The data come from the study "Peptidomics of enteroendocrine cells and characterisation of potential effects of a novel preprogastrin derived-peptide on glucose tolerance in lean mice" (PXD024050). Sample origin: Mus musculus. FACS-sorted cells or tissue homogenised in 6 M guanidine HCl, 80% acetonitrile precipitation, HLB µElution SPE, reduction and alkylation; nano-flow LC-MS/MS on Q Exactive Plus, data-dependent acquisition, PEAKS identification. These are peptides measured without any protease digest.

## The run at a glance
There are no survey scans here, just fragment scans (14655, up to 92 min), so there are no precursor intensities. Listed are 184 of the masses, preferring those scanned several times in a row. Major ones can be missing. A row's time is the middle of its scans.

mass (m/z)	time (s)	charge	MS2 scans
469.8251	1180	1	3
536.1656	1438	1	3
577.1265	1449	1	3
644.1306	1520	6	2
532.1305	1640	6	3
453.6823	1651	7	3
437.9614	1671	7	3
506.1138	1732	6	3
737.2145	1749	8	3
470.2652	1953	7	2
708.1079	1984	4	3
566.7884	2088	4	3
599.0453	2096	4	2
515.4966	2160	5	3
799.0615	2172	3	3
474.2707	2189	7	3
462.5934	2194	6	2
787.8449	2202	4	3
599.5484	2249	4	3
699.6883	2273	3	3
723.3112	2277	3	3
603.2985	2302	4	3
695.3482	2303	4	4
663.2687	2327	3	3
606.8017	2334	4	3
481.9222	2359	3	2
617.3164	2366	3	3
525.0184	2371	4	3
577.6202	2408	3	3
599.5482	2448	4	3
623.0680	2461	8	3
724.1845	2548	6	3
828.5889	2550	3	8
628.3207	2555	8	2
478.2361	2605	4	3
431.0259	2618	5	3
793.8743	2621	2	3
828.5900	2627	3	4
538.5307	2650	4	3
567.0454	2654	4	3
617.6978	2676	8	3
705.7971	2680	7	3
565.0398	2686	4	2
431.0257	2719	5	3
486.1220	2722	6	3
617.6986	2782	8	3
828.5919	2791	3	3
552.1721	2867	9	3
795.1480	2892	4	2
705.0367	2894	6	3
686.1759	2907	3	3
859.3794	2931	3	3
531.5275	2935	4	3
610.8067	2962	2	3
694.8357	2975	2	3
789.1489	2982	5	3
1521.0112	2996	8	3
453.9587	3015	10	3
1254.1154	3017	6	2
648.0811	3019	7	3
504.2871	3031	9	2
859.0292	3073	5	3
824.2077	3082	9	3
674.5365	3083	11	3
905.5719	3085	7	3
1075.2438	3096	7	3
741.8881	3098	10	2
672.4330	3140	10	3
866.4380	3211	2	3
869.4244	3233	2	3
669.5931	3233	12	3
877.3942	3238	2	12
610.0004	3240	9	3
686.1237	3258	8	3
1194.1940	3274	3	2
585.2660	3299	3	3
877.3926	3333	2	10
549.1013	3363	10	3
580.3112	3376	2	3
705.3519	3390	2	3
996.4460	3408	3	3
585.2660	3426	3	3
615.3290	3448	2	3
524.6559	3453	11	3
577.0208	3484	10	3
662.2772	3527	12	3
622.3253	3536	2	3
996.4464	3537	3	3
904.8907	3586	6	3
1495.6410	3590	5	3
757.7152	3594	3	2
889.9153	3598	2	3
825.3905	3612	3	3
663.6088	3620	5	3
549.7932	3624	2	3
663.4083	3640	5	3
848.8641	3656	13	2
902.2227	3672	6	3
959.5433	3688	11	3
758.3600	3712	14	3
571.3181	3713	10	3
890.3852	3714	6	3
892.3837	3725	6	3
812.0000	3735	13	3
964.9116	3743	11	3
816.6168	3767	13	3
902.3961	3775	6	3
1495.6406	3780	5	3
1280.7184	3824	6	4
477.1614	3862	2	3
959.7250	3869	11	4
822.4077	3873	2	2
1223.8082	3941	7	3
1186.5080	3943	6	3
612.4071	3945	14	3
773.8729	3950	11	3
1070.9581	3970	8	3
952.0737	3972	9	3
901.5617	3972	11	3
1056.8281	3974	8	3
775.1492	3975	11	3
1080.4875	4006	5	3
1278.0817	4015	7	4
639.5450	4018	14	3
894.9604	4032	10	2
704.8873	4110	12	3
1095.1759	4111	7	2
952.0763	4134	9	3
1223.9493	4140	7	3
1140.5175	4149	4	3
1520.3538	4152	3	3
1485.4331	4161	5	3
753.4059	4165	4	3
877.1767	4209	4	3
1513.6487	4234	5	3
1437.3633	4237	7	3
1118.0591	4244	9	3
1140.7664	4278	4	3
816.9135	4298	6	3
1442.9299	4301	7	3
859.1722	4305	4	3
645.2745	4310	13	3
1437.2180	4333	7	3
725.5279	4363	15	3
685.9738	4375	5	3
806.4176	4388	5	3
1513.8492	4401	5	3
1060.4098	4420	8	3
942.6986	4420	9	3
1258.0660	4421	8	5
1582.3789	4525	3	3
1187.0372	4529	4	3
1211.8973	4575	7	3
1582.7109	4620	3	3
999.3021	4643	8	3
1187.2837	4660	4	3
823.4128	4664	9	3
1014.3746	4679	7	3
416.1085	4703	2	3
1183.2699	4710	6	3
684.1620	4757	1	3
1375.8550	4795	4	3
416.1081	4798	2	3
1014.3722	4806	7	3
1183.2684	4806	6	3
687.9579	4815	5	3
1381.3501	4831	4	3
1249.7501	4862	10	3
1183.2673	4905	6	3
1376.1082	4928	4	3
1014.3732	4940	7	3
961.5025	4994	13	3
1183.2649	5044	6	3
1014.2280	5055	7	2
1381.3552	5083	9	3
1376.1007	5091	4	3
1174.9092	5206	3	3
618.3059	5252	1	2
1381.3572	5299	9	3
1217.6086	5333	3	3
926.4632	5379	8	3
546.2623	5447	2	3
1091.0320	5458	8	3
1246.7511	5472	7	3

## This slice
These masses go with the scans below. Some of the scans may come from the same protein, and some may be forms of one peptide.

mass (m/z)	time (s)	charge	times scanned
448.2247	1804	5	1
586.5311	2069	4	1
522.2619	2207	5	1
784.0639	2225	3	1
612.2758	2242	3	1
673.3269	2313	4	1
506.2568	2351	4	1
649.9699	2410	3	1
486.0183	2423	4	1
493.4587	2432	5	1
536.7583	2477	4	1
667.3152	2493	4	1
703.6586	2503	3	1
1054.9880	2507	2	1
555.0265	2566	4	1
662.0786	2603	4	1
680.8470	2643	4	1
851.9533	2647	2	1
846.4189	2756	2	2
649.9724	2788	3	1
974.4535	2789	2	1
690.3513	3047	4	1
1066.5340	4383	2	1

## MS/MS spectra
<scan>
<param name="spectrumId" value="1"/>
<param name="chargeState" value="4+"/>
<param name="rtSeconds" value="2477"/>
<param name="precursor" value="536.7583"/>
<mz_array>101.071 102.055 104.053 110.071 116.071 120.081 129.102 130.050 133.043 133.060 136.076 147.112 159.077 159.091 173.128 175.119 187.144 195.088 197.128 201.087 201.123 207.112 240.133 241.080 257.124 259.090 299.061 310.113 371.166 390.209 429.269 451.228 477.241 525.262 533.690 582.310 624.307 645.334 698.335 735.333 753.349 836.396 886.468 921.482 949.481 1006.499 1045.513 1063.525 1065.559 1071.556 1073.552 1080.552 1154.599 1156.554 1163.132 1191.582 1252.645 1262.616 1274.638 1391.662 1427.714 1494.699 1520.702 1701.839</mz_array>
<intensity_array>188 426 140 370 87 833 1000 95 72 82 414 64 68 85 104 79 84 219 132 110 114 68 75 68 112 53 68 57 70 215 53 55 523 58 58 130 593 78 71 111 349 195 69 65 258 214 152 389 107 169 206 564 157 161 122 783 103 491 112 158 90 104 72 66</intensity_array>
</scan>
Peptide: GHDAVREALGGQAEEFSGRGT - confident, 99%
From: Cytochrome P450 2S1 (Cyp2s1, Q9DBX6)
Peak labels: 120.08: immonium F; 1191.58: b12; 624.31: y6; 477.24: y5; 1262.62: b13; 102.06: y1-H2O; 1063.53: b11; 110.07: immonium H; 753.35: y7; 949.48: b9; 195.09: b2; 390.21: y4; 1006.50: b10; 836.40: b8; 101.07: immonium Q; 1391.66: b14; 1045.51: b11-H2O; 257.12: int(GQA); 735.33: y7-H2O; 201.09: int(EA); 1520.70: b15; 241.08: int(EE-H2O); 159.08: y2-H2O; 921.48: a9; 310.11: b3; 259.09: int(EE)

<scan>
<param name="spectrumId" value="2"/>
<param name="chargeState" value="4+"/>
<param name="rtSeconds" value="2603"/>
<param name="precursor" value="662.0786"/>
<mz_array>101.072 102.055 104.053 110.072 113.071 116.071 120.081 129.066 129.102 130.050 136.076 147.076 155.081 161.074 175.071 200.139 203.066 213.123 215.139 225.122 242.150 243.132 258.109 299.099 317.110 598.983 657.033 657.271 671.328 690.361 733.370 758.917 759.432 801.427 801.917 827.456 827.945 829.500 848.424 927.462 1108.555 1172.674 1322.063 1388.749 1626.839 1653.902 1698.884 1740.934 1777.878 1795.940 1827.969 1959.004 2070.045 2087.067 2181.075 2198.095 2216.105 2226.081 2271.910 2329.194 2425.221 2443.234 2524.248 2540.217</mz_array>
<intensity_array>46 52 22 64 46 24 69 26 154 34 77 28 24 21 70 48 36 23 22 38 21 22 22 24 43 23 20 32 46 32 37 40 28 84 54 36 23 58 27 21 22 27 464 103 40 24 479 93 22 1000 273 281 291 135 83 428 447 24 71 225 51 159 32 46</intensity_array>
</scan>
Peptide: DSNIEQMSSHKSEITELRRTVQG - confident, 99%
From: Keratin, type I cytoskeletal 10 (Krt10, P02535) (or a close relative)
Peak labels: 2216.11: y19; 2198.10: y19-H2O; 2070.05: y18-NH3; 1959.00: y17; 1827.97: y16; 2329.19: y20; 2443.23: y21; 2087.07: y18; 1388.75: y12; 1740.93: y15; 175.07: a2; 110.07: immonium H; 829.50: y7; 102.06: immonium E; 101.07: immonium Q; 317.11: b3; 225.12: int(IE-H2O); 203.07: b2; 827.46: y14²⁺; 1172.67: y10; 1653.90: y14; 299.10: b3-H2O; 215.14: int(IT); 104.05: immonium M; 243.13: int(IE); 258.11: int(EQ); 1108.56: y19²⁺

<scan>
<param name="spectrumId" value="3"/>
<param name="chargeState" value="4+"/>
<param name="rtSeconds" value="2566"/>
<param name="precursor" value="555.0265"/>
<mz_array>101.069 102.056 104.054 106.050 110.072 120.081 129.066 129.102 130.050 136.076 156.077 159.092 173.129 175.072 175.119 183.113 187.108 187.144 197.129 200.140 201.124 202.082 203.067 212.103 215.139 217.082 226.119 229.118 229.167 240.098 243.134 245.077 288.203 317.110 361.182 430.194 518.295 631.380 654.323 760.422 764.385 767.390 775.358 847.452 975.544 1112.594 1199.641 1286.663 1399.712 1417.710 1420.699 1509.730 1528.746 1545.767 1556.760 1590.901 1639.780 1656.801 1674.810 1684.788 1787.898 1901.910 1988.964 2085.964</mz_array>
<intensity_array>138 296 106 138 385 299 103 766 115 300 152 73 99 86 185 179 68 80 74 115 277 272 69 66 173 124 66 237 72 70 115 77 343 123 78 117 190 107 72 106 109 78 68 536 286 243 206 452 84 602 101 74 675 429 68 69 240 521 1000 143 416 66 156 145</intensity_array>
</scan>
Peptide: IDSNIEQMSSHKSEITELR - confident, 99%
From: Keratin, type I cytoskeletal 10 (Krt10, P02535) (or a close relative)
Peak labels: 1674.81: y14; 1528.75: y13-NH3; 1417.71: y12; 847.45: y7; 1656.80: y14-H2O; 1286.66: y11; 1545.77: y13; 1787.90: y15; 110.07: immonium H; 288.20: y2; 102.06: immonium E; 975.54: y8; 201.12: a2; 202.08: int(SN); 1112.59: y9; 229.12: b2; 1199.64: y10; 518.30: y4; 175.12: y1; 215.14: int(IT); 1988.96: y17; 2085.96: y18-H2O; 217.08: int(SE); 317.11: int(DSN); 430.19: b4; 243.13: int(IE); 764.39: y13-H2O²⁺; 631.38: y5; 104.05: immonium M; 760.42: y6; 175.07: int(SS); 1399.71: y12-H2O; 187.14: int(IT-CO); 197.13: int(IT-H2O); 203.07: int(DS); 1901.91: y16

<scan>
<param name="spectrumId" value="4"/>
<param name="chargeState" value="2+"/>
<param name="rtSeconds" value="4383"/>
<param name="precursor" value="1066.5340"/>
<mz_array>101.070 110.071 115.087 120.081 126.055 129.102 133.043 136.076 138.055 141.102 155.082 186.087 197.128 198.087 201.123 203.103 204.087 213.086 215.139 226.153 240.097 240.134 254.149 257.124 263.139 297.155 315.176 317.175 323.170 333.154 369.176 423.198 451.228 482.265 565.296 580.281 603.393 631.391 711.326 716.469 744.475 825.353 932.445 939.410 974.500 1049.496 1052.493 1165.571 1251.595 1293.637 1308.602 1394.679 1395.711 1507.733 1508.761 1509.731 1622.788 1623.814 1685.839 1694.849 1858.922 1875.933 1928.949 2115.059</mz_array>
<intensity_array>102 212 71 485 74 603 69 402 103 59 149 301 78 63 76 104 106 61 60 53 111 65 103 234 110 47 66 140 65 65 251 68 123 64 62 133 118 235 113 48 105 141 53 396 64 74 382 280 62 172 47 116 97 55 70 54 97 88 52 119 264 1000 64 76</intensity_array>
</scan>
Peptide: NAAPGVDLTQLLNNMRNQY - confident, 99%
From: Keratin, type I cytoskeletal 10 (Krt10, P02535) (or a close relative)
Peak labels: 1875.93: y16; 136.08: immonium Y; 939.41: y7; 1052.49: y8; 186.09: b2; 1165.57: y9; 1858.92: y16-NH3; 369.18: int(PGVD); 257.12: b3; 1293.64: y10; 155.08: int(PG); 825.35: y6; 580.28: y4; 1394.68: y11; 711.33: y5; 240.10: b3-NH3; 254.15: int(PGV); 101.07: immonium Q; 1622.79: y13; 197.13: int(LT-H2O); 240.13: int(AAP); 1928.95: y17-H2O; 215.14: int(LT); 297.16: int(AAPG)

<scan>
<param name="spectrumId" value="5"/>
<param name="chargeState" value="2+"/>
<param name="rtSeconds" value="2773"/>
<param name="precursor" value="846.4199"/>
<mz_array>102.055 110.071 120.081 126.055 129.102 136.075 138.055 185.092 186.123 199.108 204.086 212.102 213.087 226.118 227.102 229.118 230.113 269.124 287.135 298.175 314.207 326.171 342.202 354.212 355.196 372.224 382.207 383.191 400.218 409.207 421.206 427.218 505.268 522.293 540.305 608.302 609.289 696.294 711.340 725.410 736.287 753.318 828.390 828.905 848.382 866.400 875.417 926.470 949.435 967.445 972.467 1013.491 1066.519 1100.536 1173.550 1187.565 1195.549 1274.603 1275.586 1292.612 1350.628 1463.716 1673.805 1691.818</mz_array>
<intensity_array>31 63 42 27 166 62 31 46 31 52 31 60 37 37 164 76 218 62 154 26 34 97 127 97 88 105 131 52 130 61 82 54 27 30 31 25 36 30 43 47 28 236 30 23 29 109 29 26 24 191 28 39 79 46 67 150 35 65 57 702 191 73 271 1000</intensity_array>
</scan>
Peptide: [Acetyl]-SVLYSSSSKQFSSSR - probable, 90%
From: Keratin, type I cytoskeletal 10 (Krt10, P02535) (or a close relative)
Peak labels: 1691.82: precursor; 1350.63: y12; 1187.57: y11; 342.20: b3; 229.12: b2; 1463.72: y13; 136.08: immonium Y; 1100.54: y10; 711.34: y6; 120.08: immonium F; 1013.49: y9; 314.21: a3; 102.06: a1; 505.27: b4; 926.47: y8
Probably co-isolated: QTGLPEVTIGKC[Carbamidomethyl]SSNT [z=2] - 230.11: b2; 287.14: b3; 400.22: b4; 696.29: y6; 753.32: y7; 866.40: y8; 967.45: y9; 1066.52: y10; 1292.61: y12

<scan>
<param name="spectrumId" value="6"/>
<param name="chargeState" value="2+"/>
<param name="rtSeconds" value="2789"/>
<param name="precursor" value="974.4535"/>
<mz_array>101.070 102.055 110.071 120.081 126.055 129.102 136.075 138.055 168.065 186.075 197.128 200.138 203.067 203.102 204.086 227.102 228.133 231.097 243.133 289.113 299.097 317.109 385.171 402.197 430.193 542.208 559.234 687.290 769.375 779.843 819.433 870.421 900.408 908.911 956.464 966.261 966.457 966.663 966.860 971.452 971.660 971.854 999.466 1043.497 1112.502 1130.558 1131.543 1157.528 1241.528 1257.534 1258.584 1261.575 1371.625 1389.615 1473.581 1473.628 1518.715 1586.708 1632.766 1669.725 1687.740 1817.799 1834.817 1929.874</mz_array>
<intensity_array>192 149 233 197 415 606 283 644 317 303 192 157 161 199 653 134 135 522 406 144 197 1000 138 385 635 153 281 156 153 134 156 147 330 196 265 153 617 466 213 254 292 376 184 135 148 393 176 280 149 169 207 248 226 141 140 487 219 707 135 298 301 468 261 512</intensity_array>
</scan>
Relative to scan 2, the neutral mass is about 697.39 Da lighter. Recurring here: that scan's b2 and b3. Shifted by that mass: scan 2's y16 to 1130.56 (y10 here), y19 to 1518.72 (y13 here).
Peptide: DSNIEQMSSHKSEITEL - confident, 99%
From: Keratin, type I cytoskeletal 10 (Krt10, P02535) (or a close relative)
Peak labels: 317.11: b3; 1586.71: b14; 430.19: b4; 1473.63: b13; 243.13: y2-H2O; 1130.56: y10; 402.20: a4; 900.41: b16-NH3²⁺; 1687.74: b15; 1669.73: b15-H2O; 559.23: b5; 110.07: immonium H; 1518.72: y13; 299.10: b3-H2O; 908.91: b16²⁺; 101.07: immonium Q; 1257.53: b11; 203.07: b2; 687.29: b6; 819.43: y7; 542.21: b5-NH3; 102.06: immonium E; 289.11: a3

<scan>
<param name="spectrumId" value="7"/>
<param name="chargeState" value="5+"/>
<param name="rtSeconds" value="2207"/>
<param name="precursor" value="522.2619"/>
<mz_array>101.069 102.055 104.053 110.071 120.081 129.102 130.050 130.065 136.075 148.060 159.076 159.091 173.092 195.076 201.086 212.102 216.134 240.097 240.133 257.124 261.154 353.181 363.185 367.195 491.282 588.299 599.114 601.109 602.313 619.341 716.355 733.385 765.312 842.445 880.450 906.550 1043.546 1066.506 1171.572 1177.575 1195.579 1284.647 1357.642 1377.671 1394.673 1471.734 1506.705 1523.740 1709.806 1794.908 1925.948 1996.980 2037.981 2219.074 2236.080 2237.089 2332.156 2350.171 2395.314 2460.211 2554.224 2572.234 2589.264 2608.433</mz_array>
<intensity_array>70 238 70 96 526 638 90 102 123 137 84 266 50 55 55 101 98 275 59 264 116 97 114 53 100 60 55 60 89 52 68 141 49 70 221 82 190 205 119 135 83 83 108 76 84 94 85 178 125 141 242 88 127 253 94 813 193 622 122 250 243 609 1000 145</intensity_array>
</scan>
Peptide: EQLAEKNRKDAEEWFNQKSKE - confident, 99%
From: Keratin, type I cytoskeletal 10 (Krt10, P02535) (or a close relative)
Peak labels: 2237.09: y18; 2350.17: y19; 120.08: immonium F; 240.10: b2-H2O; 159.09: immonium W; 2219.07: y18-H2O; 2460.21: b20; 102.06: a1; 880.45: y7; 1523.74: b13-H2O; 733.39: y6; 148.06: y1; 1709.81: b14-H2O; 363.19: y3; 491.28: y4; 216.13: int(KS); 353.18: b3-H2O; 130.05: y1-H2O; 602.31: y5-NH3; 1195.58: y9; 716.36: y6-NH3; 201.09: int(AE); 367.20: y6²⁺; 619.34: y5; 173.09: y3-H2O²⁺

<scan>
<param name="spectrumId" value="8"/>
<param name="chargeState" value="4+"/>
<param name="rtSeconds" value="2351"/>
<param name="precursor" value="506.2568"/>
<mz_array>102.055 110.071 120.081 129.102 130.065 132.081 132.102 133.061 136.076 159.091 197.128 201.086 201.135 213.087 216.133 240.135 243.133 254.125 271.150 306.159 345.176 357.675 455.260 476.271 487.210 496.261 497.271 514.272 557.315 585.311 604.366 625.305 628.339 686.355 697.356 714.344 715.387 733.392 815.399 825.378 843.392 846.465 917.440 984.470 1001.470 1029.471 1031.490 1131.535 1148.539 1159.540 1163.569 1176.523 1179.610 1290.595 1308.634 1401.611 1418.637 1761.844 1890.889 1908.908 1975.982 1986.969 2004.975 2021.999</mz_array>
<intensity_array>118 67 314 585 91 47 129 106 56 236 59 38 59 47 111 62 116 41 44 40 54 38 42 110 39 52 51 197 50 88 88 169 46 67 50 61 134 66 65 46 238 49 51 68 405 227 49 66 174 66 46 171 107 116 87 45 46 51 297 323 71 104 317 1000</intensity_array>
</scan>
Peptide: NRKDAEEWFNQKSKEL - confident, 99%
From: Keratin, type I cytoskeletal 10 (Krt10, P02535) (or a close relative)
Peak labels: 2022.00: precursor; 1001.47: a8; 120.08: immonium F; 1890.89: b15; 843.39: b7; 159.09: immonium W; 1029.47: b8; 514.27: b4; 1148.54: a9; 1176.52: b9; 715.39: y6-NH3; 132.10: y1; 102.06: immonium E; 1290.60: b10; 243.13: y2-H2O; 216.13: int(KS); 476.27: y4; 1179.61: y9; 585.31: b5; 604.37: y5; 686.36: a6; 815.40: a7; 714.34: b6; 345.18: int(SKE); 496.26: b4-H2O; 497.27: y8²⁺; 1761.84: b14; 557.32: a5; 846.47: y7; 825.38: b7-H2O; 1418.64: b11; 1401.61: b11-NH3; 271.15: b2; 254.13: b2-NH3; 201.09: int(AE); 357.68: b6²⁺

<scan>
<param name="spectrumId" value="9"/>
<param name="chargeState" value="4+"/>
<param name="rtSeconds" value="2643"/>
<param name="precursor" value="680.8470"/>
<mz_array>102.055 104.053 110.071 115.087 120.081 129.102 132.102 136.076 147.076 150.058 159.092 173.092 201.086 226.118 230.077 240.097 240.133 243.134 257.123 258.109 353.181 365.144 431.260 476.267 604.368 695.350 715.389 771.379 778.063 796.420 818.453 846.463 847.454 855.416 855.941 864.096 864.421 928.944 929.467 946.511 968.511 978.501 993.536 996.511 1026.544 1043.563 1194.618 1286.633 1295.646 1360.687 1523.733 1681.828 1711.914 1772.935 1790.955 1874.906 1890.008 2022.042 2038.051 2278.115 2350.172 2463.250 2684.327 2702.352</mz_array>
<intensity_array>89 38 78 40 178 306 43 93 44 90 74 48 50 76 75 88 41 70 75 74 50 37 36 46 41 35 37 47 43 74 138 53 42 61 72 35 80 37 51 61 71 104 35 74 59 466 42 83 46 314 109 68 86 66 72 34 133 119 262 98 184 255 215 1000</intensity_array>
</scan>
Relative to scan 7, this peptide measures about 113.09 Da heavier. Moved by the same mass: that scan's y3 to 476.27 (y4 here), y4 to 604.37 (y5 here), y6 to 846.46 (y7 here), y7 to 993.54 (y8 here), y18 to 2350.17 (y19 here).
Peptide: EQLAEKNRKDAEEWFNQKSKEL - probable, 90%
From: Keratin, type I cytoskeletal 10 (Krt10, P02535) (or a close relative)
Peak labels: 1360.69: precursor²⁺; 2463.25: y20; 2350.17: y19; 120.08: immonium F; 1523.73: b13-H2O; 102.06: a1; 240.10: b2-H2O; 1286.63: b21-NH3²⁺; 864.42: b14²⁺; 159.09: immonium W; 258.11: b2; 243.13: y2-H2O; 855.42: b14-H2O²⁺; 846.46: y7; 353.18: b3-H2O; 771.38: b13²⁺; 476.27: y4; 132.10: y1; 1194.62: b10-H2O; 604.37: y5; 715.39: y6-NH3; 928.94: b15-H2O²⁺; 993.54: y8; 1874.91: b15

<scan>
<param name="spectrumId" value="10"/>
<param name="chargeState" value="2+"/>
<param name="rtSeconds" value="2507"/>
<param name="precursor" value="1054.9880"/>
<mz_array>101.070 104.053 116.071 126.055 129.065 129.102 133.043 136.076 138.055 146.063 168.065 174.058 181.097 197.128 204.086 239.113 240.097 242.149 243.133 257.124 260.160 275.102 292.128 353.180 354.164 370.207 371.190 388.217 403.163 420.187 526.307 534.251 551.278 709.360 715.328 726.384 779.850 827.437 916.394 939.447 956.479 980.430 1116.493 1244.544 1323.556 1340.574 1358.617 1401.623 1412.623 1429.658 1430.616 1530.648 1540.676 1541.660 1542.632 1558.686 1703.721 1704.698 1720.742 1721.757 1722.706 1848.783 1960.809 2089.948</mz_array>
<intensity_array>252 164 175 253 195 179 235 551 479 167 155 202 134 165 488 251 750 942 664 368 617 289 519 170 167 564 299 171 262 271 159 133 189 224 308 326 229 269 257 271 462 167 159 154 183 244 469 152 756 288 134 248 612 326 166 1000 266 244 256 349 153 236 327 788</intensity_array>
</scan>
Peptide: QQIRAETEC[Carbamidomethyl]QNAEYQQL - confident, 99%
From: Keratin, type I cytoskeletal 10 (Krt10, P02535) (or a close relative)
Peak labels: 1558.69: b13; 242.15: y2-H2O; 1412.62: b12-NH3; 240.10: b2-NH3; 243.13: y2-NH3; 260.16: y2; 1540.68: b13-H2O; 370.21: b3; 136.08: immonium Y; 292.13: int(YQ); 1358.62: b11; 956.48: b8; 257.12: b2; 1721.76: b14; 1960.81: b16-NH3; 1541.66: b13-NH3; 726.38: b6; 715.33: b12²⁺; 371.19: y3-NH3; 1429.66: b12; 420.19: int(YQQ); 939.45: b8-NH3; 827.44: b7; 1703.72: b14-H2O; 916.39: b15-H2O²⁺; 101.07: a1; 239.11: b2-H2O; 1704.70: b14-NH3; 133.04: immonium C(cam); 779.85: b13²⁺; 709.36: b6-NH3; 551.28: y4; 388.22: y3; 353.18: b3-NH3; 980.43: b16-H2O²⁺; 1116.49: b9; 526.31: b4; 1244.54: b10; 1722.71: y14-NH3; 534.25: y4-NH3

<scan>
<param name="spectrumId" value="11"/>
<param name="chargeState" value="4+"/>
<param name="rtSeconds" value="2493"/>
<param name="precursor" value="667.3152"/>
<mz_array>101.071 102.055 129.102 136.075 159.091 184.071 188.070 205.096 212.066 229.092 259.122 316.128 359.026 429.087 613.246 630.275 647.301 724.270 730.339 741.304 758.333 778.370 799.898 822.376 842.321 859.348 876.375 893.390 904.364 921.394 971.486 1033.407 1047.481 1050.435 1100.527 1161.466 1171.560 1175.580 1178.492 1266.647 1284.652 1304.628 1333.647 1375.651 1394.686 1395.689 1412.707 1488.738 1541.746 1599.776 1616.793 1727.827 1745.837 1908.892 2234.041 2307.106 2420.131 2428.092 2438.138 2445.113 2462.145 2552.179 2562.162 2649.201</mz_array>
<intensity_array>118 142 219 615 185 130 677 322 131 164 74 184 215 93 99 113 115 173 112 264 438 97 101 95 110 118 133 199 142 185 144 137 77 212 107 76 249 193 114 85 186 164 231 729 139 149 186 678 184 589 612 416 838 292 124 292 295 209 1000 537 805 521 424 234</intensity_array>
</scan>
Peptide: NNMRNQYEQLAEKNRKDAEEW - confident, 99%
From: Keratin, type I cytoskeletal 10 (Krt10, P02535) (or a close relative)
Peak labels: 2438.14: y19; 1745.84: y14; 2462.15: b20; 1375.65: y11; 1488.74: y12; 136.08: immonium Y; 1616.79: y13; 1599.78: y13-NH3; 2445.11: b20-NH3; 2552.18: y20; 758.33: b6; 1727.83: y14-H2O; 205.10: y1; 2420.13: y19-H2O; 2307.11: y18; 1908.89: y15; 741.30: b6-NH3; 1050.44: b8; 1175.58: y9; 159.09: immonium W; 921.39: b7; 316.13: y2-H2O; 229.09: b2; 1304.63: y10; 904.36: b7-NH3; 102.06: immonium E; 1033.41: b8-NH3; 212.07: b2-NH3; 101.07: immonium Q; 1178.49: b9; 630.28: b5; 730.34: a6; 799.90: y13-H2O²⁺; 613.25: b5-NH3; 778.37: b19³⁺; 1047.48: y8; 1161.47: b9-NH3

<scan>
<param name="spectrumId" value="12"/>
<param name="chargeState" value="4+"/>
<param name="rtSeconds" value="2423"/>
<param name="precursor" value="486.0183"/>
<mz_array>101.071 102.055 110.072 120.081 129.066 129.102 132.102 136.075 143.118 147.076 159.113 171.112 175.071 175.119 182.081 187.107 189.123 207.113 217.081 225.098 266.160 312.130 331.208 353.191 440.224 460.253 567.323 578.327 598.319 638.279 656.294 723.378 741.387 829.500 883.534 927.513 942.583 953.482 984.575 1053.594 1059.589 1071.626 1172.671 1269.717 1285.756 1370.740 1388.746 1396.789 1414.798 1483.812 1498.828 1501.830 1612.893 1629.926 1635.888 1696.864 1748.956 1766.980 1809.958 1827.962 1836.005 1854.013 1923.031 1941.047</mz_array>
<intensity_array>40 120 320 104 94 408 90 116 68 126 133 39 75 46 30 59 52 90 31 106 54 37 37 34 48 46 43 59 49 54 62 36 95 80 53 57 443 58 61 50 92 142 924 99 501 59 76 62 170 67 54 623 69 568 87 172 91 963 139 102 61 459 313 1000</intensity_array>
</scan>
Peptide: SSHKSEITELRRTVQGL - confident, 99%
From: Keratin, type I cytoskeletal 10 (Krt10, P02535) (or a close relative)
Peak labels: 1941.05: precursor; 1766.98: y15; 1172.67: y10; 1501.83: y13; 1629.93: y14; 1285.76: y11; 1854.01: y16; 942.58: y8; 110.07: immonium H; 1414.80: y12; 1071.63: y9; 1809.96: b16; 147.08: a2; 102.06: immonium E; 225.10: int(SH); 132.10: y1; 829.50: y7; 175.07: b2; 1612.89: y14-NH3; 1483.81: y13-H2O; 656.29: b6; 1396.79: y12-H2O; 1836.01: y16-H2O; 578.33: y10-NH3²⁺; 927.51: y16²⁺; 266.16: int(HK); 189.12: y2; 440.22: b4; 101.07: immonium Q; 171.11: y2-H2O; 312.13: b3; 353.19: int(SHK); 217.08: int(SE)

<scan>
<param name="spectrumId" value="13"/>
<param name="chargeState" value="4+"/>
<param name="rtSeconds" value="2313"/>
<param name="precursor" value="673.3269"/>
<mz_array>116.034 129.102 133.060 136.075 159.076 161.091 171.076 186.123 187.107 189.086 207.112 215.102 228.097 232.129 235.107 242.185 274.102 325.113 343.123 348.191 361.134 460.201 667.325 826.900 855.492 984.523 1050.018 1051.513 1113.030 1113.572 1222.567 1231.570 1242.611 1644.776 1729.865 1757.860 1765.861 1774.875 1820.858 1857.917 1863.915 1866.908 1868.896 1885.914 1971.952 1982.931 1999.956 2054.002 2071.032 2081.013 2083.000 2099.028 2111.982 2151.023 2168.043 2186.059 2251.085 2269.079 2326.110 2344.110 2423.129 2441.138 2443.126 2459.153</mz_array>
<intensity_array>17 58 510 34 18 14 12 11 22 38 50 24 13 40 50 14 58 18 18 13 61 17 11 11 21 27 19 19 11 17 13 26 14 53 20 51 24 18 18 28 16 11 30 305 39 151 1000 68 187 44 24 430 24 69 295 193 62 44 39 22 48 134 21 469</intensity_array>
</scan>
Peptide: AYLKKNHEEEMRDLQNVSTGDVN - confident, 99%
From: Keratin, type I cytoskeletal 10 (Krt10, P02535) (or a close relative)
Peak labels: 1999.96: b16; 133.06: y1; 2459.15: b21; 2099.03: b17; 1885.91: b15; 2168.04: b18-H2O; 2186.06: b18; 2071.03: a17; 1982.93: b16-NH3; 2441.14: b21-H2O; 361.13: int(STGD); 274.10: int(TGD); 1644.78: b13; 1757.86: b14; 207.11: a2; 235.11: b2; 2269.08: b19-H2O; 2081.01: b17-H2O; 232.13: y2; 2326.11: b20-H2O; 189.09: int(ST); 136.08: immonium Y; 1868.90: b15-NH3; 1857.92: a15; 984.52: b8; 215.10: y2-NH3; 2344.11: b20; 187.11: int(VS); 1729.87: a14; 1050.02: b17²⁺; 159.08: int(TG); 116.03: y1-NH3; 1113.57: b9; 161.09: int(ST-CO); 242.19: int(LK); 1242.61: b10; 348.19: b3; 171.08: int(ST-H2O); 667.33: b16³⁺

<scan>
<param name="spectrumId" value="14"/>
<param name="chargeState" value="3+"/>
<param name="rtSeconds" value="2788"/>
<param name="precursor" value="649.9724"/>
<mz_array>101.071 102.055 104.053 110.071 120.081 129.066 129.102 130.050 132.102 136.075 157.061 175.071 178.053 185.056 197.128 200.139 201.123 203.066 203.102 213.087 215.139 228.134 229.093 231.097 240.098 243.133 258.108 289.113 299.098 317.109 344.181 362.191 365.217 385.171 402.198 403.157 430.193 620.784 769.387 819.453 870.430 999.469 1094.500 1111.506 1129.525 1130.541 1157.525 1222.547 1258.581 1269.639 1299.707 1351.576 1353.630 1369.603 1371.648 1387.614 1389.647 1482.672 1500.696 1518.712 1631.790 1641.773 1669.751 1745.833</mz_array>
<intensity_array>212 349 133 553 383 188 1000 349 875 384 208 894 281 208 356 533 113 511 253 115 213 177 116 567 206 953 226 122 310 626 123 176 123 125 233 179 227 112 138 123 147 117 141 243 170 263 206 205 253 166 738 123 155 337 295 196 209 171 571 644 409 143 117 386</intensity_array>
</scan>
Same neutral mass as scan 6, in a different charge state and at about the same time. The peaks in common include that scan's b2, b3, b4 and y13.
Peptide: DSNIEQMSSHKSEITEL - probable, 90%
From: Keratin, type I cytoskeletal 10 (Krt10, P02535) (or a close relative)
Peak labels: 243.13: y2-H2O; 175.07: a2; 132.10: y1; 1518.71: y13; 317.11: b3; 1500.70: y13-H2O; 231.10: int(TE); 110.07: immonium H; 200.14: int(NI-CO); 203.07: b2; 1631.79: y14; 1745.83: y15; 197.13: int(IT-H2O); 102.06: immonium E; 299.10: b3-H2O; 1371.65: y12-H2O; 203.10: int(TE-CO); 402.20: a4; 430.19: b4; 258.11: int(EQ); 215.14: int(IT); 101.07: immonium Q; 185.06: b2-H2O; 240.10: int(EQ-H2O); 228.13: int(NI); 362.19: y3; 104.05: immonium M; 344.18: y3-H2O; 289.11: a3; 1669.75: b15-H2O; 213.09: int(TE-H2O)

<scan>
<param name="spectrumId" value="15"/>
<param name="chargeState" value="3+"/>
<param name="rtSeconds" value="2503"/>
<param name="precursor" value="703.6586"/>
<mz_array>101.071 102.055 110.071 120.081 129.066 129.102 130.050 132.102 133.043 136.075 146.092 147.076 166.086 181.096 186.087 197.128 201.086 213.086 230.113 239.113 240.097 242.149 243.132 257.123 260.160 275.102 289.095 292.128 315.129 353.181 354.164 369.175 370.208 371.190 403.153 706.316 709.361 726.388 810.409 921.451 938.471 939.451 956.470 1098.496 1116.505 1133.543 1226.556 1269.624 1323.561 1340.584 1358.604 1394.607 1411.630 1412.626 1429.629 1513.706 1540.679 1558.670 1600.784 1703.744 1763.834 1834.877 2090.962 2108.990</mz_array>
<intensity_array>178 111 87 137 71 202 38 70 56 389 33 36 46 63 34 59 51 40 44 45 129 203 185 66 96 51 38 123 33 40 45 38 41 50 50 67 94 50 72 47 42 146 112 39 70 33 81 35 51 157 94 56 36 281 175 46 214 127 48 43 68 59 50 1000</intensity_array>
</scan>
Same neutral mass as scan 10, in a different charge state and at about the same time. Recurring here: that scan's b3, b6, b8, b9, b11, b12, b13 and y2.
Peptide: QQIRAETEC[Carbamidomethyl]QNAEYQQL - confident, 99%
From: Keratin, type I cytoskeletal 10 (Krt10, P02535) (or a close relative)
Peak labels: 136.08: immonium Y; 1412.63: b12-NH3; 1540.68: b13-H2O; 242.15: y2-H2O; 243.13: y2-NH3; 101.07: a1; 1429.63: b12; 1340.58: b11-H2O; 939.45: b8-NH3; 240.10: b2-NH3; 1558.67: b13; 292.13: int(YQ); 956.47: b8; 102.06: immonium E; 260.16: y2; 709.36: b6-NH3; 1358.60: b11; 1226.56: b10-H2O; 810.41: b7-NH3; 132.10: y1; 1116.51: b9; 706.32: b12-H2O²⁺; 257.12: b2; 133.04: immonium C(cam); 201.09: int(AE); 726.39: b6; 371.19: y3-NH3; 239.11: b2-H2O; 1703.74: b14-H2O; 938.47: b8-H2O; 370.21: b3; 353.18: b3-NH3; 1098.50: b9-H2O; 289.10: int(C[Carbamidomethyl]Q); 1411.63: b12-H2O; 186.09: int(NA); 315.13: int(NAE)

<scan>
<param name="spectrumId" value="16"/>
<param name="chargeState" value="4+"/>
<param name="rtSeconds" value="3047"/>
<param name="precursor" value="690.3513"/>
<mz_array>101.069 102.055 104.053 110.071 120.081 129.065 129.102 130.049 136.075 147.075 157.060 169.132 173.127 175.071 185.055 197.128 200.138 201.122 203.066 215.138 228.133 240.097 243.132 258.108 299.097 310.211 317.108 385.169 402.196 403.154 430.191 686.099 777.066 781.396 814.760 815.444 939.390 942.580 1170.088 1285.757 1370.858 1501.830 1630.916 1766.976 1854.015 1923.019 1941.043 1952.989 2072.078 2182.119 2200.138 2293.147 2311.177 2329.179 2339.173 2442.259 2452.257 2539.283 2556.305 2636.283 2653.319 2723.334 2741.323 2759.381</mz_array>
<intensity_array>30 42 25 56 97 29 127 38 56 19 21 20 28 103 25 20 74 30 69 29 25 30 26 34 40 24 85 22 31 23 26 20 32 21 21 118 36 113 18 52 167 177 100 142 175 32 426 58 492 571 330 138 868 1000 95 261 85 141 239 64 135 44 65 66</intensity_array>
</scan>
Against scan 2, this peptide measures about 113.09 Da heavier. Shared peaks include scan 2's b2 and b3. Shifted by that mass: that scan's y7 to 942.58 (y8 here), y10 to 1285.76 (y11 here), y12 to 1501.83 (y13 here), y14 to 1766.98 (y15 here), y15 to 1854.02 (y16 here).
Peptide: DSNIEQMSSHKSEITELRRTVQGL - probable, 90%
From: Keratin, type I cytoskeletal 10 (Krt10, P02535) (or a close relative)
Peak labels: 2329.18: y20; 2311.18: y20-H2O; 2182.12: y19-H2O; 2072.08: y18; 1941.04: y17; 2200.14: y19; 2442.26: y21; 2556.31: y22; 1501.83: y13; 1854.02: y16; 1766.98: y15; 2539.28: y22-NH3; 942.58: y8; 175.07: a2; 317.11: b3; 200.14: int(NI-CO); 203.07: b2; 110.07: immonium H; 1285.76: y11; 102.06: immonium E; 299.10: b3-H2O; 258.11: int(EQ); 1923.02: y17-H2O; 777.07: y20³⁺; 402.20: a4; 201.12: int(TV); 240.10: int(EQ-H2O); 215.14: int(IT); 173.13: int(TV-CO); 243.13: int(IE); 430.19: b4; 104.05: immonium M; 228.13: int(NI); 185.06: b2-H2O; 814.76: y21³⁺; 197.13: int(IT-H2O)

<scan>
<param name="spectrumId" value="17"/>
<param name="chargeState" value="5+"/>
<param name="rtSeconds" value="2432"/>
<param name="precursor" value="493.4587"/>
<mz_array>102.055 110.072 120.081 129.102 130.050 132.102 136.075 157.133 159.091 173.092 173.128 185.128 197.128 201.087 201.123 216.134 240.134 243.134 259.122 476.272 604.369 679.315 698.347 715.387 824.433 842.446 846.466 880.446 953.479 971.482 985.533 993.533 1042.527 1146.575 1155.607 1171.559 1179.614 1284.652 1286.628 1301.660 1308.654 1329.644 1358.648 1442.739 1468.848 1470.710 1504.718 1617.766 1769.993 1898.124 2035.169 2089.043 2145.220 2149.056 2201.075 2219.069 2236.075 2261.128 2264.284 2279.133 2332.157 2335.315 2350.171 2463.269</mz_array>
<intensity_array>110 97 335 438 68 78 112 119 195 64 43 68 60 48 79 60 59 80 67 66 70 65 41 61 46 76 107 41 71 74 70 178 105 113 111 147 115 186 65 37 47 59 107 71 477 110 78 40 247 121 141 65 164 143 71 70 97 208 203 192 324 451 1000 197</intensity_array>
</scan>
Against scan 9, this peptide measures about 257.10 Da lighter. The peaks in common include scan 9's y1, y4, y5, y7, y8 and y19.
Peptide: LAEKNRKDAEEWFNQKSKEL - probable, 90%
From: Keratin, type I cytoskeletal 10 (Krt10, P02535) (or a close relative)
Peak labels: 2350.17: y19; 120.08: immonium F; 2332.16: b19; 2261.13: y18-H2O; 2463.27: precursor; 159.09: immonium W; 2279.13: y18; 1284.65: b11; 993.53: y8; 157.13: a2; 1179.61: y9; 1155.61: b10; 102.06: immonium E; 846.47: y7; 243.13: y2-H2O; 132.10: y1; 604.37: y5; 185.13: b2; 476.27: y4; 173.09: int(AE-CO); 216.13: int(KS); 201.09: int(AE); 1308.65: y10

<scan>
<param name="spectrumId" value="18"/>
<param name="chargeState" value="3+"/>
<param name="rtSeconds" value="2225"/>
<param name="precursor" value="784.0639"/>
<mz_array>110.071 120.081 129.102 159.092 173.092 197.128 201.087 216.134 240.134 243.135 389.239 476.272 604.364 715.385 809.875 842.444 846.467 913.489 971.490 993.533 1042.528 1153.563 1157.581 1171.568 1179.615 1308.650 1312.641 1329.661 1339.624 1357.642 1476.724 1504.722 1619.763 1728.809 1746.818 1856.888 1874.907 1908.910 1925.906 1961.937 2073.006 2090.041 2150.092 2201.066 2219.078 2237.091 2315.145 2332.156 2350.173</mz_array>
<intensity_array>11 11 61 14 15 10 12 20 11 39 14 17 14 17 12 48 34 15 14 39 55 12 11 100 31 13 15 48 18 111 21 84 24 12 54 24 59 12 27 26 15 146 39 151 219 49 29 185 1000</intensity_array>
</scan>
Against scan 17, the neutral mass is about 113.09 Da lighter. Recurring here: scan 17's y4, y5, y7, y8, y9 and y10. Moved by the same mass: scan 17's b10 to 1042.53 (b9 here), b11 to 1171.57 (b10 here), b19 to 2219.08 (b18 here).
Peptide: AEKNRKDAEEWFNQKSKEL - confident, 99%
From: Keratin, type I cytoskeletal 10 (Krt10, P02535) (or a close relative)
Peak labels: 2350.17: precursor; 2219.08: b18; 2201.07: b18-H2O; 2090.04: b17; 1357.64: b11; 1171.57: b10; 1504.72: b12; 1874.91: b15; 1042.53: b9; 1746.82: b14; 842.44: b7; 1329.66: a11; 243.14: y2-H2O; 993.53: y8; 2150.09: y17; 846.47: y7; 1179.62: y9; 1961.94: b16; 1856.89: b15-H2O; 1476.72: a12; 216.13: int(KS); 1339.62: b11-H2O; 476.27: y4; 913.49: b8; 2073.01: b17-NH3; 173.09: a2; 604.36: y5; 159.09: immonium W; 389.24: y3; 1308.65: y10; 1728.81: b14-H2O; 1153.56: b10-H2O; 201.09: b2; 809.88: b13²⁺; 120.08: immonium F

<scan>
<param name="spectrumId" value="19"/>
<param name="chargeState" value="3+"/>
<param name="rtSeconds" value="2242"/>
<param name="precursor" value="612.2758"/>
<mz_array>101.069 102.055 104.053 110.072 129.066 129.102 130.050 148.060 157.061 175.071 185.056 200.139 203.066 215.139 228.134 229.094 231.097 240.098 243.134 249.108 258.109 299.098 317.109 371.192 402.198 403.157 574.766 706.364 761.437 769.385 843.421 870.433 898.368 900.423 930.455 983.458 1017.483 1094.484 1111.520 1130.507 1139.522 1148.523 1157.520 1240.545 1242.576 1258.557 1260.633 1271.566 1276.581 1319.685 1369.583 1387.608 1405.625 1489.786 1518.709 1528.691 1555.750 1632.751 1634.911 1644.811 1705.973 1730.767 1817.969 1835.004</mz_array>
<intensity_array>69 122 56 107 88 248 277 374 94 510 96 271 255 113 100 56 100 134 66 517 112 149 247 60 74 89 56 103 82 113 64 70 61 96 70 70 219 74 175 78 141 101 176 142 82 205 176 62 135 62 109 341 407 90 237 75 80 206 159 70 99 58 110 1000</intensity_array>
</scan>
Compared with scan 6, this peptide measures about 113.09 Da lighter. Recurring here: scan 6's b2 and b3. Moved by the same mass: scan 6's y10 to 1017.48 (y9 here), y13 to 1405.63 (y12 here).
Peptide: DSNIEQMSSHKSEITE - confident, 99%
From: Keratin, type I cytoskeletal 10 (Krt10, P02535) (or a close relative)
Peak labels: 249.11: y2; 175.07: a2; 1405.63: y12; 148.06: y1; 1387.61: y12-H2O; 130.05: y1-H2O; 200.14: int(NI-CO); 203.07: b2; 317.11: b3; 1518.71: y13; 1017.48: y9; 1632.75: y14; 299.10: b3-H2O; 1276.58: y11; 240.10: int(EQ-H2O); 102.06: immonium E; 215.14: int(IT); 258.11: int(EQ); 110.07: immonium H; 706.36: y6; 1148.52: y10; 228.13: int(NI); 231.10: y2-H2O; 185.06: b2-H2O; 1130.51: y10-H2O; 930.46: y8; 101.07: immonium Q; 243.13: int(IE); 843.42: y7; 371.19: int(IEQ); 574.77: y10²⁺; 104.05: immonium M

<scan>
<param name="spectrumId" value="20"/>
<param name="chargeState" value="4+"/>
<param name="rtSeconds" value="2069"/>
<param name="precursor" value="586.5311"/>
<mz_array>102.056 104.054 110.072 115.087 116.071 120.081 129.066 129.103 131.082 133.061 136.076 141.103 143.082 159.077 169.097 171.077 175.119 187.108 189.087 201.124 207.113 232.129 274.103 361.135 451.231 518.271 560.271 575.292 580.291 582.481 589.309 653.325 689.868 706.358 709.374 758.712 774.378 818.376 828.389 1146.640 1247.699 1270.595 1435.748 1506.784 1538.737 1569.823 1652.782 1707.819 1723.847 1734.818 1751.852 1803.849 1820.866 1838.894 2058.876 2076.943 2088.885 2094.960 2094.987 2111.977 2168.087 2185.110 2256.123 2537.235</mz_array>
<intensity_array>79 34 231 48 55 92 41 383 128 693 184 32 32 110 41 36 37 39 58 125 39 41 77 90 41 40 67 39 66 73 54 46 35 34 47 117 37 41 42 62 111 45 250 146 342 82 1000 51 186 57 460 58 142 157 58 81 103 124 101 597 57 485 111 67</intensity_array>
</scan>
Against scan 13, this peptide measures about 347.18 Da lighter. Shared peaks include that scan's y1 and y2. Shifted by that mass: that scan's b15 to 1538.74 (b12 here), b16 to 1652.78 (b13 here), b17 to 1751.85 (b14 here), b18 to 1838.89 (b15 here), b21 to 2111.98 (b18 here).
Peptide: KKNHEEEMRDLQNVSTGDVN - probable, 90%
From: Keratin, type I cytoskeletal 10 (Krt10, P02535) (or a close relative)
Peak labels: 1652.78: b13; 133.06: y1; 2111.98: b18; 1751.85: b14; 129.10: b2²⁺; 1538.74: b12; 110.07: immonium H; 1723.85: a14; 1838.89: b15; 1820.87: b15-H2O; 131.08: int(TG-CO); 2094.96: b18-NH3; 159.08: int(TG); 361.14: int(STGD); 102.06: immonium E; 274.10: int(TGD); 189.09: int(ST); 1734.82: b14-NH3; 818.38: b13-NH3²⁺; 169.10: int(VS-H2O); 232.13: y2; 187.11: int(VS); 171.08: int(ST-H2O); 104.05: immonium M

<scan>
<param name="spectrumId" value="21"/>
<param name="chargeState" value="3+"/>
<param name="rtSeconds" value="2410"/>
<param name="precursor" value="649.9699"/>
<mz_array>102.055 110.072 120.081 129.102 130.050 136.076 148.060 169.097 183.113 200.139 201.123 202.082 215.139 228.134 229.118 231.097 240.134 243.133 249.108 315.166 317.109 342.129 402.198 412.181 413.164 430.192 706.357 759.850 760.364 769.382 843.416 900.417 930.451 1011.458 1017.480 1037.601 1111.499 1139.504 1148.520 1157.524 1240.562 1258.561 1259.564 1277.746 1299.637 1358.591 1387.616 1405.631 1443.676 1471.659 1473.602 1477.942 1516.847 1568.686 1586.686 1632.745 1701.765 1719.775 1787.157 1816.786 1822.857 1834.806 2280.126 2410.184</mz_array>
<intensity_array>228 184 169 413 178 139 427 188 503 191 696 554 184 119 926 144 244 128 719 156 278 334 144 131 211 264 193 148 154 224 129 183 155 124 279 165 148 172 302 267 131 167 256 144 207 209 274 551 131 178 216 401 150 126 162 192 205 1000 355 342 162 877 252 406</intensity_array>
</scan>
Compared with scan 19, this peptide measures about 113.08 Da heavier. Shared peaks include that scan's y2, y6, y7, y8, y9, y10, y12 and y14. Shifted by that mass: that scan's b3 to 430.19 (b4 here).
Peptide: IDSNIEQMSSHKSEITE - confident, 99%
From: Keratin, type I cytoskeletal 10 (Krt10, P02535) (or a close relative)
Peak labels: 1719.78: y15; 229.12: b2; 1834.81: y16; 249.11: y2; 201.12: a2; 202.08: int(SN); 1405.63: y12; 148.06: y1; 1816.79: y16-H2O; 1148.52: y10; 1017.48: y9; 317.11: int(DSN); 1387.62: y12-H2O; 430.19: b4; 1259.56: y11-NH3; 102.06: immonium E; 413.16: b4-NH3; 1701.77: y15-H2O; 706.36: y6; 1632.75: y14; 200.14: int(NI-CO); 215.14: int(IT); 110.07: immonium H; 130.05: y1-H2O; 1258.56: y11-H2O; 1586.69: b14; 315.17: int(SNI); 930.45: y8; 759.85: y13²⁺; 231.10: y2-H2O; 402.20: a4; 412.18: b4-H2O; 843.42: y7; 243.13: int(IE); 1568.69: b14-H2O; 228.13: int(NI)

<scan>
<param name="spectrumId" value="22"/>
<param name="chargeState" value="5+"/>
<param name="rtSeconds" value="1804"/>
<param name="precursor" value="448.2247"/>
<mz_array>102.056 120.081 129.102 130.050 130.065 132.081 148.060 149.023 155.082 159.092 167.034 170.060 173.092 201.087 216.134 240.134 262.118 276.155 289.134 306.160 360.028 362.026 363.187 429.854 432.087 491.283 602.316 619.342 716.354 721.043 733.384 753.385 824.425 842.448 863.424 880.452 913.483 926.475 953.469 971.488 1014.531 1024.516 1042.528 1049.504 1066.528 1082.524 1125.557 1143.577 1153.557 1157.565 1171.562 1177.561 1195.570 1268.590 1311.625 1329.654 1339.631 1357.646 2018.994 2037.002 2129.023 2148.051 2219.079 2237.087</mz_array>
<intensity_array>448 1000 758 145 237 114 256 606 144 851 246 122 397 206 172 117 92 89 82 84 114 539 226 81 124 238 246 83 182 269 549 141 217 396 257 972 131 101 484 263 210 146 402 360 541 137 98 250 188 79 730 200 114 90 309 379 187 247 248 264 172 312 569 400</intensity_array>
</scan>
Relative to scan 18, the neutral mass is about 113.08 Da lighter. Recurring here: scan 18's b2, b7, b8, b9, b10 and b11. Moved by the same mass: scan 18's y3 to 276.16 (y2 here), y4 to 363.19 (y3 here), y5 to 491.28 (y4 here), y7 to 733.38 (y6 here), y8 to 880.45 (y7 here).
Peptide: AEKNRKDAEEWFNQKSKE - confident, 99%
From: Keratin, type I cytoskeletal 10 (Krt10, P02535) (or a close relative)
Peak labels: 120.08: immonium F; 880.45: y7; 159.09: immonium W; 1171.56: b10; 733.38: y6; 1066.53: y8; 102.06: immonium E; 1042.53: b9; 2237.09: precursor; 173.09: a2; 842.45: b7; 1329.65: a11; 1049.50: y8-NH3; 2148.05: y17-H2O; 2037.00: y16; 863.42: y7-NH3; 148.06: y1; 1143.58: a10; 2018.99: y16-H2O; 1357.65: b11; 602.32: y5-NH3; 491.28: y4; 363.19: y3; 1014.53: a9; 201.09: b2; 1177.56: y9-H2O; 1153.56: b10-H2O; 1339.63: b11-H2O; 716.35: y6-NH3; 216.13: int(KS); 1024.52: b9-H2O; 130.05: y1-H2O; 913.48: b8; 1195.57: y9; 262.12: int(FN); 276.16: y2; 619.34: y5

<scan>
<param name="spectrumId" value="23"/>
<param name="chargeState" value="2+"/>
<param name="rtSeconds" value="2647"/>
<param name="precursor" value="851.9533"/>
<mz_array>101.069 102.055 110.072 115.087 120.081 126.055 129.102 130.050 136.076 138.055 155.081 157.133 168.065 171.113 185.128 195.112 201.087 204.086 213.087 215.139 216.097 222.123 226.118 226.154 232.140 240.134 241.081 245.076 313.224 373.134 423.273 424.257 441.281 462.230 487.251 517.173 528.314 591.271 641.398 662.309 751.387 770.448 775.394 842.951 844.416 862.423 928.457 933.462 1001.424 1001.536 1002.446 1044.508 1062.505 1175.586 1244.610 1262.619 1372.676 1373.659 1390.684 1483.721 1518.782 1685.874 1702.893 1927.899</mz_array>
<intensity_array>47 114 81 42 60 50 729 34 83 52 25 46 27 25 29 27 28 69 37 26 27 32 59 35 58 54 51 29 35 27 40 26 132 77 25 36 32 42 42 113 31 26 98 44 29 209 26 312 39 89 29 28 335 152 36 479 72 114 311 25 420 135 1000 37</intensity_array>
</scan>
Peptide: ALKQSLEASLAETEGR - confident, 99%
From: Keratin, type I cytoskeletal 10 (Krt10, P02535) (or a close relative)
Peak labels: 1702.89: precursor; 1262.62: y12; 1518.78: y14; 1062.51: y10; 933.46: y9; 1390.68: y13; 862.42: y8; 1175.59: y11; 441.28: b4; 1373.66: y13-NH3; 102.06: immonium E; 662.31: y6; 775.39: y7; 462.23: y4; 1372.68: y13-H2O; 232.14: y2; 157.13: a2; 842.95: precursor-H2O²⁺; 591.27: y5; 641.40: b6; 423.27: b4-H2O; 1244.61: y12-H2O; 313.22: b3; 528.31: b5; 185.13: b2; 844.42: y8-H2O; 201.09: int(EA); 216.10: int(QS); 424.26: b4-NH3

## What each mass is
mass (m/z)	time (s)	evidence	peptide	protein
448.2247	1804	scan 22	AEKNRKDAEEWFNQKSKE	Krt10 (or a close relative)
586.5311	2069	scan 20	KKNHEEEMRDLQNVSTGDVN	Krt10 (or a close relative)
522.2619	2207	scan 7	EQLAEKNRKDAEEWFNQKSKE	Krt10 (or a close relative)
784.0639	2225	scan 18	AEKNRKDAEEWFNQKSKEL	Krt10 (or a close relative)
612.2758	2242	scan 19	DSNIEQMSSHKSEITE	Krt10 (or a close relative)
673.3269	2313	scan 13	AYLKKNHEEEMRDLQNVSTGDVN	Krt10 (or a close relative)
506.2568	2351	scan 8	NRKDAEEWFNQKSKEL	Krt10 (or a close relative)
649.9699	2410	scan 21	IDSNIEQMSSHKSEITE	Krt10 (or a close relative)
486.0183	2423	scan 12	SSHKSEITELRRTVQGL	Krt10 (or a close relative)
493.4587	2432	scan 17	LAEKNRKDAEEWFNQKSKEL	Krt10 (or a close relative)
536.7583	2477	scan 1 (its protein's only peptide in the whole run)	GHDAVREALGGQAEEFSGRGT	Cyp2s1 (rests on one peptide)
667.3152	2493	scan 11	NNMRNQYEQLAEKNRKDAEEW	Krt10 (or a close relative)
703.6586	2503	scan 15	QQIRAETEC[Carbamidomethyl]QNAEYQQL	Krt10 (or a close relative)
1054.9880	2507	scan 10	QQIRAETEC[Carbamidomethyl]QNAEYQQL	Krt10 (or a close relative)
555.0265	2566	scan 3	IDSNIEQMSSHKSEITELR	Krt10 (or a close relative)
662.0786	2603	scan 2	DSNIEQMSSHKSEITELRRTVQG	Krt10 (or a close relative)
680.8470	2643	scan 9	EQLAEKNRKDAEEWFNQKSKEL	Krt10 (or a close relative)
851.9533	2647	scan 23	ALKQSLEASLAETEGR	Krt10 (or a close relative)
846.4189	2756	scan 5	[Acetyl]-SVLYSSSSKQFSSSR	Krt10 (or a close relative)
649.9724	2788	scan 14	DSNIEQMSSHKSEITEL	Krt10 (or a close relative)
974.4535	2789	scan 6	DSNIEQMSSHKSEITEL	Krt10 (or a close relative)
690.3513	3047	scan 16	DSNIEQMSSHKSEITELRRTVQGL	Krt10 (or a close relative)
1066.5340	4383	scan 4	NAAPGVDLTQLLNNMRNQY	Krt10 (or a close relative)

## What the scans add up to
- Scans 2, 3, 4, 5, 6, 7, 8, 9, 10, 11, 12, 13, 14, 15, 16, 17, 18, 19, 20, 21, 22 and 23: 20 peptides of Keratin, type I cytoskeletal 10 (Krt10, P02535). These scans cover residues 2-16, 279-301, 305-345, 349-373, 382-397 and 417-433 of its 570 residues.